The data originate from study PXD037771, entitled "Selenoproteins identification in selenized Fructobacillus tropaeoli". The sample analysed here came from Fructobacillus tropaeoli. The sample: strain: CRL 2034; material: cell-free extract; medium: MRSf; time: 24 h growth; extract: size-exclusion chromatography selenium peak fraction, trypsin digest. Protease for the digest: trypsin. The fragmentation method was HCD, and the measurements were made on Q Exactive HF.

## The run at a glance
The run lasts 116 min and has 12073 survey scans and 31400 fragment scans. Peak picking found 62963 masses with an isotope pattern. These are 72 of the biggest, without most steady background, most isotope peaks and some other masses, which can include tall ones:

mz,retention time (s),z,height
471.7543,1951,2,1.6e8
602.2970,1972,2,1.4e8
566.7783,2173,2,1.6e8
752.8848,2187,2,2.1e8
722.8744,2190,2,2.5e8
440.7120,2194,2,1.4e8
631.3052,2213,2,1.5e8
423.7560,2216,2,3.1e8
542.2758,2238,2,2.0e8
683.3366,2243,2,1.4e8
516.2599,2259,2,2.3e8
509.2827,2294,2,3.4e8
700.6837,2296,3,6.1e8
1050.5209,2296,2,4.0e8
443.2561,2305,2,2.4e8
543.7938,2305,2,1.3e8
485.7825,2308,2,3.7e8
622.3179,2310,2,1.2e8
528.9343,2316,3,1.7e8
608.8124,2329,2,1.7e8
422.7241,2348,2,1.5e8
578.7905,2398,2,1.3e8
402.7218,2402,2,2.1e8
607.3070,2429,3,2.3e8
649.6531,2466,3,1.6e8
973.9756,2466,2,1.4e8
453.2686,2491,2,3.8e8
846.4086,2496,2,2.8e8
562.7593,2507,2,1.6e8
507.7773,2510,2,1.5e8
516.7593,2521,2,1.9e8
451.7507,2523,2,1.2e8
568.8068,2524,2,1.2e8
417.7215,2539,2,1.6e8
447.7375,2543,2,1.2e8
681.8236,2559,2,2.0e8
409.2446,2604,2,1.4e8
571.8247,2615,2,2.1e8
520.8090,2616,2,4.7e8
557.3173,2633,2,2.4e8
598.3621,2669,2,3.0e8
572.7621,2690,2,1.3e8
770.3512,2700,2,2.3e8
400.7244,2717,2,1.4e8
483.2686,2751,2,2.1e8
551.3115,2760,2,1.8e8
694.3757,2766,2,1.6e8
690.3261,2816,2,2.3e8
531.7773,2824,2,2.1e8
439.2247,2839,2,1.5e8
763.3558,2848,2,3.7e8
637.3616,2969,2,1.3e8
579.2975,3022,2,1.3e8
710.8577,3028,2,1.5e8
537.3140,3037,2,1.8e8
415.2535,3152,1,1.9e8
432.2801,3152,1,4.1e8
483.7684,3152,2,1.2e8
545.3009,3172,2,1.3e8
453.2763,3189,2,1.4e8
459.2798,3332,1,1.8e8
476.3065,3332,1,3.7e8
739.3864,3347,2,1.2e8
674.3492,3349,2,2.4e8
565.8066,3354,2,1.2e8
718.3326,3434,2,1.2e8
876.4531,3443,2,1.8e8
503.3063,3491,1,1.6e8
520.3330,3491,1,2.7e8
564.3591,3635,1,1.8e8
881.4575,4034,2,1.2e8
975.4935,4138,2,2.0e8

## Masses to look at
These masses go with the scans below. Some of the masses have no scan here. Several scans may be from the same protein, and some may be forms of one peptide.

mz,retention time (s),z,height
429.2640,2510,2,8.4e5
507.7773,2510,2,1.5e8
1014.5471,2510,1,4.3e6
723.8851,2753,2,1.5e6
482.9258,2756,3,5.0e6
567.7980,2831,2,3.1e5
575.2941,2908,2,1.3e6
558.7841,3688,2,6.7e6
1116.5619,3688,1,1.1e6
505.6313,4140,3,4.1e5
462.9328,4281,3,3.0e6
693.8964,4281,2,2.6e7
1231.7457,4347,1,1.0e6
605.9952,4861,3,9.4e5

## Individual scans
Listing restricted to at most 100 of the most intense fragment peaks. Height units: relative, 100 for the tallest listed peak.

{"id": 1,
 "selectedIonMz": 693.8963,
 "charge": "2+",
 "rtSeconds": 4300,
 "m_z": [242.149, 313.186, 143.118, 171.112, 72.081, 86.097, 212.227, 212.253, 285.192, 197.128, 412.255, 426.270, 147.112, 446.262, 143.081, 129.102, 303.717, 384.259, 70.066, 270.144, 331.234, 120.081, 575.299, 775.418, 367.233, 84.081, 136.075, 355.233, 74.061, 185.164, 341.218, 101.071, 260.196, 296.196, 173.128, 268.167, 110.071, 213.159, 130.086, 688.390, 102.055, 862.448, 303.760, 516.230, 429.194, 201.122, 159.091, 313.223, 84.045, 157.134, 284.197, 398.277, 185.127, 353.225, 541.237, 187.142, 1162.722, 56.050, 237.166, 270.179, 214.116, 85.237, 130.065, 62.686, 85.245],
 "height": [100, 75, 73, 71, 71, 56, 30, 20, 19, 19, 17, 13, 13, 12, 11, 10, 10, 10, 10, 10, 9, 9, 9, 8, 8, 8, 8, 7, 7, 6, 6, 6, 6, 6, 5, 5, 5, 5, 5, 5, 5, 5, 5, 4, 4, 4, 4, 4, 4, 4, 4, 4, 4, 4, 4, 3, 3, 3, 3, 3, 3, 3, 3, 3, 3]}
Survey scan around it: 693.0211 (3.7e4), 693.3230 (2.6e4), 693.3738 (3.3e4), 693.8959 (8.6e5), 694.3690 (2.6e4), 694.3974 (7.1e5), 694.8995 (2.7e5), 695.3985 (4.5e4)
Shortlist:
#1 AVAAVLSSIEDALK 0.99
Protein: DNA-binding protein HU (FTRO_0011000, A0A3F3H072)
Matched peaks: imm V = 72.081 | imm E-H2O = 84.045 | imm K-NH3 = 84.081 | imm L/I = 86.097 | imm E = 102.055 | y1-H2O+ = 129.102 | y1-NH3+ = 130.086 | int. AA = 143.081 | a2+ = 143.118 | y1+ = 147.112 | int. AL-CO = 157.134 | b2+ = 171.112 | int. LS-CO = 173.128 | int. AL = 185.127 | int. VL-CO = 185.164 | int. LS = 201.122 | int. VL = 213.159 | b3+ = 242.149 | y2+ = 260.196 | int. AVL = 284.197 | a4+ = 285.192 | b4+ = 313.186 | y3-H2O+ = 313.223 | y3+ = 331.234 | int. VAAV = 341.218 | int. AAVL = 355.233 | a5+ = 384.259 | b5+ = 412.255 | int. IEDA = 429.194 | y4+ = 446.262 | y5+ = 575.299 | y6+ = 688.390 | y7+ = 775.418 | y8+ = 862.448

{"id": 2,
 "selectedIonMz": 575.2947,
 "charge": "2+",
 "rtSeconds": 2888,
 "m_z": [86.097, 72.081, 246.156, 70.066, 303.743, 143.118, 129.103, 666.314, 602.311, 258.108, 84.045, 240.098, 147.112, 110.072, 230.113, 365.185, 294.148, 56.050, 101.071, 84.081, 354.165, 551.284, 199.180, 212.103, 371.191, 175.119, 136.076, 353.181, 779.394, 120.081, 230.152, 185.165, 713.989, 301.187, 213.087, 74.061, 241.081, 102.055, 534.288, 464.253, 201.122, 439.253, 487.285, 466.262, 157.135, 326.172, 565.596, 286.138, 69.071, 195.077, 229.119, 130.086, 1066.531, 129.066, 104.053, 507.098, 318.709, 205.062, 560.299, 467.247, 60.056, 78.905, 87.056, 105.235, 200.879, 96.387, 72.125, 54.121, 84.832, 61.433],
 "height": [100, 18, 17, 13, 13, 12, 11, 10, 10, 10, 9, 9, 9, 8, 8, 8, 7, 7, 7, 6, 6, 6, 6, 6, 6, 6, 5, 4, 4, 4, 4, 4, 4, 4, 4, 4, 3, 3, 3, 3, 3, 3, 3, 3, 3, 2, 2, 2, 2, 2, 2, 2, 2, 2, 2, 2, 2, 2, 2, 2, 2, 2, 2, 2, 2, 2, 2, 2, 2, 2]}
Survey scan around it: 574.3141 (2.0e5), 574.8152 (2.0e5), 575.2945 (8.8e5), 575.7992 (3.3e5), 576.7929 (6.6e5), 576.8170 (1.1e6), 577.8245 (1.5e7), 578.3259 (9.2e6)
Shortlist:
#1 QELIDSVAM(ox)K 0.99
Protein: DNA-binding protein HU (FTRO_0011000, A0A3F3H072)
Matched peaks: imm V = 72.081 | imm E-H2O = 84.045 | imm K-NH3 = 84.081 | imm L/I = 86.097 | a1+ = 101.071 | imm E = 102.055 | imm M = 104.053 | y1-H2O+ = 129.103 | y1-NH3+ = 130.086 | y1+ = 147.112 | int. ID-CO = 201.122 | int. ID = 229.119 | a2+ = 230.113 | b2-H2O+ = 240.098 | b2-NH3+ = 241.081 | b2+ = 258.108 | y2+ = 294.148 | y3-CH4SO+ = 301.187 | b3-H2O+ = 353.181 | b3-NH3+ = 354.165 | y3+ = 365.185 | b3+ = 371.191 | y4+ = 464.253 | b4-H2O+ = 466.262 | b4-NH3+ = 467.247 | y5-CH4SO+ = 487.285 | y5+ = 551.284 | y6-CH4SO+ = 602.311 | y6+ = 666.314 | y7+ = 779.394

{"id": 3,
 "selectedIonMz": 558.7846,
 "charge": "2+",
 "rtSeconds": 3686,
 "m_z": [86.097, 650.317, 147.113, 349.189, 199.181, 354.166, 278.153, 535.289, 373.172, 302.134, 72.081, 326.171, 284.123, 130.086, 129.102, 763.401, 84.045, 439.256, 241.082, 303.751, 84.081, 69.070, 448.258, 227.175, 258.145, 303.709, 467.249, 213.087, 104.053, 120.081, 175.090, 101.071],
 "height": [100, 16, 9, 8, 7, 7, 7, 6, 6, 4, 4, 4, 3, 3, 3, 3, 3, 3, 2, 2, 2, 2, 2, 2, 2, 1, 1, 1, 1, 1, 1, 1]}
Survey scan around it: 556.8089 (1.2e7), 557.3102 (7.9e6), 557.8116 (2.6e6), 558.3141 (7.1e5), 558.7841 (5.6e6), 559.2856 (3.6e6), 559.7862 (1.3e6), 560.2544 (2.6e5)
Shortlist:
#1 (pyro)-QELIDSVAMK 0.99
Protein: DNA-binding protein HU (FTRO_0011000, A0A3F3H072)
Matched peaks: imm V = 72.081 | a1+ = 84.045 | imm K-NH3 = 84.081 | imm L/I = 86.097 | imm Q = 101.071 | imm M = 104.053 | y1-H2O+ = 129.102 | y1-NH3+ = 130.086 | y1+ = 147.113 | int. LI-CO = 199.181 | a2+ = 213.087 | int. LI = 227.175 | b2+ = 241.082 | int. SVA = 258.145 | y2+ = 278.153 | int. DSV-H2O = 284.123 | int. DSV = 302.134 | a3+ = 326.171 | y3+ = 349.189 | b3+ = 354.166 | int. DSVA = 373.172 | a4+ = 439.256 | y4+ = 448.258 | b4+ = 467.249 | y5+ = 535.289 | y6+ = 650.317 | y7+ = 763.401

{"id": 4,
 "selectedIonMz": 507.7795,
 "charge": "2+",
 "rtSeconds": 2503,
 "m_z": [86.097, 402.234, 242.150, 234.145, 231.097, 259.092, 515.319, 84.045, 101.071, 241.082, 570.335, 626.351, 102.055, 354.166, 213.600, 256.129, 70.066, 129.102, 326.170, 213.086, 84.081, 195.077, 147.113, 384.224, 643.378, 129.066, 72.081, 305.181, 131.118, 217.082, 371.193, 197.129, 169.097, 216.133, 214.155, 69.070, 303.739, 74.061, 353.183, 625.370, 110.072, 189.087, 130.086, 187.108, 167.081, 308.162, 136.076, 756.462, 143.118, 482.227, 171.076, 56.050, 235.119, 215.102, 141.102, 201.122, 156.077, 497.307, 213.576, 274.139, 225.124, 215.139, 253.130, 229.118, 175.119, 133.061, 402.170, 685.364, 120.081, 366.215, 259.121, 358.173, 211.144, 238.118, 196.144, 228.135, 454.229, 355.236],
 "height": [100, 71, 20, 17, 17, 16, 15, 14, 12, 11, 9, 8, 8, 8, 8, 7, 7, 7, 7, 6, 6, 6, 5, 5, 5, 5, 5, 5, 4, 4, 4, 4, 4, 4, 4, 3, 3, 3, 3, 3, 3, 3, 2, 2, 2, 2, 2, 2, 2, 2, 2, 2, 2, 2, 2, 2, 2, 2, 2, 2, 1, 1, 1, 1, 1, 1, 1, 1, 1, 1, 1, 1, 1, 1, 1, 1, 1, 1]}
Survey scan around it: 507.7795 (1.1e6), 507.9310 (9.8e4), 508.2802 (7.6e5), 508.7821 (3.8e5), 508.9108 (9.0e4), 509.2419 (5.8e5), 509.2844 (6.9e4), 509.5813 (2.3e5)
Shortlist:
#1 EEIQIPASK 0.99
Protein: DNA-binding protein HU (FTRO_0011000, A0A3F3H072)
Matched peaks: imm P = 70.066 | imm E-H2O = 84.045 | imm K-NH3 = 84.081 | imm L/I = 86.097 | imm Q = 101.071 | a1+ = 102.055 | y1-H2O+ = 129.102 | y1-NH3+ = 130.086 | int. PA-CO = 141.102 | y1+ = 147.113 | int. PA = 169.097 | int. IP = 211.144 | int. IQ-CO = 214.155 | y2-H2O+ = 216.133 | a2+ = 231.097 | y2+ = 234.145 | int. PAS-H2O = 238.118 | b2-H2O+ = 241.082 | int. IQ = 242.150 | int. PAS = 256.129 | b2+ = 259.092 | y3+ = 305.181 | int. EIQ-H2O = 353.183 | b3-H2O+ = 354.166 | int. IQI = 355.236 | int. EIQ = 371.193 | y4-H2O+ = 384.224 | y4+ = 402.234 | b4-H2O+ = 482.227 | y5-H2O+ = 497.307 | y5+ = 515.319 | y6-H2O+ = 625.370 | y6-NH3+ = 626.351 | y6+ = 643.378 | y7+ = 756.462

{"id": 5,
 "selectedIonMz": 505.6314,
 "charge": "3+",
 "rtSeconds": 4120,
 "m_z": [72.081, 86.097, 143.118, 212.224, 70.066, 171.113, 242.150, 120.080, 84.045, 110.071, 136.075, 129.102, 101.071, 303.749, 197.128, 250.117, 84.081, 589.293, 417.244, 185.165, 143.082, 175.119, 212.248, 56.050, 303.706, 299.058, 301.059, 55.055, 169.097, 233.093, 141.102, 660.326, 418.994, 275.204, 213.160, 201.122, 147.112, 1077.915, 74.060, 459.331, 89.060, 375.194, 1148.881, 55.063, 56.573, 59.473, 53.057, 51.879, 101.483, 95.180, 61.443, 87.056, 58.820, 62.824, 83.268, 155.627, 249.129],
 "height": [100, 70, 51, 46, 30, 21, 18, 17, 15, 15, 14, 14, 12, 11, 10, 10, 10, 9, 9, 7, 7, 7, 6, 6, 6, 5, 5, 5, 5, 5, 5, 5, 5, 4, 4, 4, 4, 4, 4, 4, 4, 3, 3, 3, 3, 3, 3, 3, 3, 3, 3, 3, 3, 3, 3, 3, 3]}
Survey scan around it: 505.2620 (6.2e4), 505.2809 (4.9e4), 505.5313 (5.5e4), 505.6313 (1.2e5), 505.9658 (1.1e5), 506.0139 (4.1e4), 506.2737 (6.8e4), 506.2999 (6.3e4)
Compared with scan 1, this peptide measures about 128.09 Da heavier. The peaks in common include that scan's b2+, b3+ and y1+. Shifted by that mass: that scan's y3+ to 459.331 (y4+ here).
Shortlist:
#1 AVAAVLSSIEDALKK 0.90
Protein: DNA-binding protein HU (FTRO_0011000, A0A3F3H072)
Matched peaks: imm V = 72.081 | y1++ = 74.060 | imm E-H2O = 84.045 | imm K-NH3 = 84.081 | imm L/I = 86.097 | y1-H2O+ = 129.102 | int. AA = 143.082 | a2+ = 143.118 | y1+ = 147.112 | b2+ = 171.113 | int. VL-CO = 185.165 | int. LS = 201.122 | int. VL = 213.160 | b3+ = 242.150 | y2+ = 275.204 | y4+ = 459.331

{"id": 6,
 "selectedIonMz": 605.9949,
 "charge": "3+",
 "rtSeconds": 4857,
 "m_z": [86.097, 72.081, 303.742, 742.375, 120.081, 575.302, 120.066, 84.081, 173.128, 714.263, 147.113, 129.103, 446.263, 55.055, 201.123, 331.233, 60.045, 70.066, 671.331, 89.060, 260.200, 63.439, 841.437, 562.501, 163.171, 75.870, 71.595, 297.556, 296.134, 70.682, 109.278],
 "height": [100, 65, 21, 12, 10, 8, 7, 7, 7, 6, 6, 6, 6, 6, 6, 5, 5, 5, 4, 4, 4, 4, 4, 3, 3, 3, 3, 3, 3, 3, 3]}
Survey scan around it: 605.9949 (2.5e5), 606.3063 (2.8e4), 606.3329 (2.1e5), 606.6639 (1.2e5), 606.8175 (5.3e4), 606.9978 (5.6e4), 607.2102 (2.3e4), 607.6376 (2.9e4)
Compared with scan 1, this peptide measures about 429.18 Da heavier. The peaks in common include scan 1's y1+, y2+, y3+, y4+ and y5+. Moved by the same mass: that scan's b3+ to 671.331 (b7+ here), b4+ to 742.375 (b8+ here), b5+ to 841.437 (b9+ here).
Shortlist:
#1 DADKAVAAVLSSIEDALK 0.90
Protein: DNA-binding protein HU (FTRO_0011000, A0A3F3H072)
Matched peaks: imm S = 60.045 | imm V = 72.081 | imm K-NH3 = 84.081 | imm L/I = 86.097 | y1-H2O+ = 129.103 | y1+ = 147.113 | int. LS-CO = 173.128 | int. LS = 201.123 | y2+ = 260.200 | y3+ = 331.233 | y4+ = 446.263 | y5+ = 575.302 | b7+ = 671.331 | b8+ = 742.375 | b9+ = 841.437

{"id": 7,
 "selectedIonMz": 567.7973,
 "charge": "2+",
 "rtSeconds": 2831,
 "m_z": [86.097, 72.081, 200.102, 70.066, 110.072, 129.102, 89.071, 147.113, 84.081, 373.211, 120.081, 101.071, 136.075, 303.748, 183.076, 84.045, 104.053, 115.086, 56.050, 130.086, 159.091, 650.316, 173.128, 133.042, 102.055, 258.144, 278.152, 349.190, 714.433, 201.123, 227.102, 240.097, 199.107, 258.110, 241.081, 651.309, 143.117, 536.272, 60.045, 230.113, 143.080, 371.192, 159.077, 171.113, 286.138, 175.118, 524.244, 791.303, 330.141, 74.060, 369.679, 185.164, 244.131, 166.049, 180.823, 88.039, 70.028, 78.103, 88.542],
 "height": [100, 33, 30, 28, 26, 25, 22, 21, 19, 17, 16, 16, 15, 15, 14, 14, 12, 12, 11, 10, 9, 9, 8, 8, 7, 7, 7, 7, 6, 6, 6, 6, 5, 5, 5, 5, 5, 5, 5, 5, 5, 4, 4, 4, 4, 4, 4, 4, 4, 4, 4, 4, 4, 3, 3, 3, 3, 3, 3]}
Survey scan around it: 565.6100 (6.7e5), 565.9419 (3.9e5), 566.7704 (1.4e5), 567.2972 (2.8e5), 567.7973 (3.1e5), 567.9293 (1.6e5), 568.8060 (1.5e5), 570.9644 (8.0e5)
Shortlist:
#1 QELIDSVAMK as its M+1 isotope 0.85
Protein: DNA-binding protein HU (FTRO_0011000, A0A3F3H072)
Matched peaks: imm S = 60.045 | imm V = 72.081 | imm E-H2O = 84.045 | imm K-NH3 = 84.081 | imm L/I = 86.097 | imm D = 88.039 | a1+ = 101.071 | imm E = 102.055 | imm M = 104.053 | y1-H2O+ = 129.102 | y1-NH3+ = 130.086 | y1+ = 147.113 | a2+ = 230.113 | b2-H2O+ = 240.097 | b2-NH3+ = 241.081 | b2+ = 258.110 | int. SVA = 258.144 | y2+ = 278.152 | y3+ = 349.190 | b3+ = 371.192 | y6+ = 650.316

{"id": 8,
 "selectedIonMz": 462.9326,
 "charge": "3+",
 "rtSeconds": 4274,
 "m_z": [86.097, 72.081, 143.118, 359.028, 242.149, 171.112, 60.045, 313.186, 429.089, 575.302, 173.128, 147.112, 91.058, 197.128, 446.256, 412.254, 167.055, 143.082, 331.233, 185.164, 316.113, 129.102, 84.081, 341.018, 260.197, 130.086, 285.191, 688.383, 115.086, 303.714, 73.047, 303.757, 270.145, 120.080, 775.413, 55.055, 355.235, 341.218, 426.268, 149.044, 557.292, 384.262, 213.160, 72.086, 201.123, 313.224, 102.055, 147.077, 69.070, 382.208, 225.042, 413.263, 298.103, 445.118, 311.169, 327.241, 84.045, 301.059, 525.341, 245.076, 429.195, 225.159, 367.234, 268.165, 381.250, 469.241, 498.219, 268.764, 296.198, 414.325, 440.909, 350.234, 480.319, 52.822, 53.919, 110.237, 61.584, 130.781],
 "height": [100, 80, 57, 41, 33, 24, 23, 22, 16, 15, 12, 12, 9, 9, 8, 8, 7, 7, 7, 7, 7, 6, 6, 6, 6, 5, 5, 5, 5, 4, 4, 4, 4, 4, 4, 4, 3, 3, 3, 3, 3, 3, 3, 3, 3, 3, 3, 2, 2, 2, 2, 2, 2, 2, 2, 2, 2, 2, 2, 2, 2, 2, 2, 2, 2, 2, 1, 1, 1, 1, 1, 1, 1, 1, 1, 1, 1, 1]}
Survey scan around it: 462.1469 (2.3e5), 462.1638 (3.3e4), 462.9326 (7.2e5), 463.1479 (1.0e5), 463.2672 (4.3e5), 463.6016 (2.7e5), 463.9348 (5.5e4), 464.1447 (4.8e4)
The same neutral mass as scan 1, in a different charge state and at about the same time. Recurring here: that scan's b5+, y1+, y2+, y3+, y4+, y5+, y6+ and y7+.
Shortlist:
#1 AVAAVLSSIEDALK 0.99
Protein: DNA-binding protein HU (FTRO_0011000, A0A3F3H072)
Matched peaks: imm S = 60.045 | imm V = 72.081 | imm E-H2O = 84.045 | imm K-NH3 = 84.081 | imm L/I = 86.097 | imm E = 102.055 | int. AA-CO = 115.086 | y1-H2O+ = 129.102 | y1-NH3+ = 130.086 | int. AA = 143.082 | a2+ = 143.118 | y1+ = 147.112 | b2+ = 171.112 | int. LS-CO = 173.128 | int. VL-CO = 185.164 | int. LS = 201.123 | int. VL = 213.160 | b3+ = 242.149 | int. ED = 245.076 | y2+ = 260.197 | a4+ = 285.191 | int. EDA-H2O = 298.103 | b4+ = 313.186 | y3-H2O+ = 313.224 | int. EDA = 316.113 | y3+ = 331.233 | int. VAAV = 341.218 | int. AAVL = 355.235 | a5+ = 384.262 | b5+ = 412.254 | int. IEDA = 429.195 | y4+ = 446.256 | b6+ = 525.341 | y5-H2O+ = 557.292 | y5+ = 575.302 | y6+ = 688.383 | y7+ = 775.413

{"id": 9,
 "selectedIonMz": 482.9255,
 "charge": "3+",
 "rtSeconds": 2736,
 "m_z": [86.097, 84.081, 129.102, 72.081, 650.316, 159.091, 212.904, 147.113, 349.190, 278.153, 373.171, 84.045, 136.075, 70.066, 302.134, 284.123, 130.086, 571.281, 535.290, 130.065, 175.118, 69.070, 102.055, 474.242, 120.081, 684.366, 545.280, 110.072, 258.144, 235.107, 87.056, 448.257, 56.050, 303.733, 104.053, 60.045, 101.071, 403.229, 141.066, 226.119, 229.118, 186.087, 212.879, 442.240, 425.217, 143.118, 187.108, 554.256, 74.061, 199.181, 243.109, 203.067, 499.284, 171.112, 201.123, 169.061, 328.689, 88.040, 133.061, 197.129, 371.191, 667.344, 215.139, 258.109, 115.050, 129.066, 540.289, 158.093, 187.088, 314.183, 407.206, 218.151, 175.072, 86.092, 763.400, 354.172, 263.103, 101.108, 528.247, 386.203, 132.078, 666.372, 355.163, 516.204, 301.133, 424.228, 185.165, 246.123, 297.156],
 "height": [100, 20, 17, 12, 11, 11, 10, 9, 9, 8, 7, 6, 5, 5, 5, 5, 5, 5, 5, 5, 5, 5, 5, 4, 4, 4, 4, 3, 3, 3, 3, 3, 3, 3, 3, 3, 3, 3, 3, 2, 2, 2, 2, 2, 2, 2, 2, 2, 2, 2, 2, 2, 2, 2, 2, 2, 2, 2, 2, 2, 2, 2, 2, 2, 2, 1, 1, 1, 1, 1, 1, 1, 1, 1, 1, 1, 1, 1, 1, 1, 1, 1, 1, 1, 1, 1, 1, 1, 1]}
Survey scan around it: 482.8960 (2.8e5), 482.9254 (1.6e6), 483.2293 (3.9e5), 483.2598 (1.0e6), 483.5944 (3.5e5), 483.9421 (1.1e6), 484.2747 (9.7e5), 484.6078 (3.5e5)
Relative to scan 3, this peptide measures about 330.20 Da heavier. Recurring here: that scan's y1+, y2+, y3+, y4+, y5+, y6+ and y7+. Shifted by that mass: that scan's b2+ to 571.281 (b5+ here), b3+ to 684.366 (b6+ here).
Shortlist:
#1 ANKQELIDSVAMK 0.99
Protein: DNA-binding protein HU (FTRO_0011000, A0A3F3H072)
Matched peaks: imm S = 60.045 | imm V = 72.081 | y1++ = 74.061 | imm E-H2O = 84.045 | imm K-NH3 = 84.081 | imm L/I = 86.097 | imm N = 87.056 | imm D = 88.040 | imm Q = 101.071 | imm K = 101.108 | imm E = 102.055 | imm M = 104.053 | y1-H2O+ = 129.102 | y1-NH3+ = 130.086 | int. VA-CO = 143.118 | y1+ = 147.113 | a2+ = 158.093 | b2-NH3+ = 169.061 | int. VA = 171.112 | int. DS-CO = 175.072 | b2+ = 186.087 | int. SV = 187.108 | int. ID-CO = 201.123 | int. DS = 203.067 | int. ID = 229.118 | int. QE = 258.109 | int. SVA = 258.144 | y2+ = 278.153 | int. DSV-H2O = 284.123 | b3-NH3+ = 297.156 | int. DSV = 302.134 | b3+ = 314.183 | y3+ = 349.190 | int. QEL = 371.191 | int. DSVA = 373.171 | int. KQE = 386.203 | b4-H2O+ = 424.228 | b4-NH3+ = 425.217 | b4+ = 442.240 | y4+ = 448.257 | int. KQEL = 499.284 | y5+ = 535.290 | b5-NH3+ = 554.256 | b5+ = 571.281 | y6+ = 650.316 | b6-NH3+ = 667.344 | b6+ = 684.366 | y7+ = 763.400

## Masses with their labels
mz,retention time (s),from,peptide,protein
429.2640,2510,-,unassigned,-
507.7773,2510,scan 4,EEIQIPASK,DNA-binding protein HU (A0A3F3H072)
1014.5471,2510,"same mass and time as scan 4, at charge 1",EEIQIPASK,DNA-binding protein HU (A0A3F3H072)
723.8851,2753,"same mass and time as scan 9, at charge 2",ANKQELIDSVAMK,DNA-binding protein HU (A0A3F3H072)
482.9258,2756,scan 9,ANKQELIDSVAMK,DNA-binding protein HU (A0A3F3H072)
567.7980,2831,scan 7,QELIDSVAMK as its M+1 isotope,DNA-binding protein HU (A0A3F3H072)
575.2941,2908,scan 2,QELIDSVAM(ox)K,DNA-binding protein HU (A0A3F3H072)
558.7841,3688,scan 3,(pyro)-QELIDSVAMK,DNA-binding protein HU (A0A3F3H072)
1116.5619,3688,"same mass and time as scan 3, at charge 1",(pyro)-QELIDSVAMK,DNA-binding protein HU (A0A3F3H072)
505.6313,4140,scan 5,AVAAVLSSIEDALKK,DNA-binding protein HU (A0A3F3H072)
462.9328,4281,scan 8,AVAAVLSSIEDALK,DNA-binding protein HU (A0A3F3H072)
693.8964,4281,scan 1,AVAAVLSSIEDALK,DNA-binding protein HU (A0A3F3H072)
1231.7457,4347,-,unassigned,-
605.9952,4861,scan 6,DADKAVAAVLSSIEDALK,DNA-binding protein HU (A0A3F3H072)

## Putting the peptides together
- Scans 1, 2, 3, 4, 5, 6, 7, 8 and 9: 6 peptides of DNA-binding protein HU (FTRO_0011000, A0A3F3H072). These scans cover residues 2-14, 21-39 and 68-76 of its 91 residues.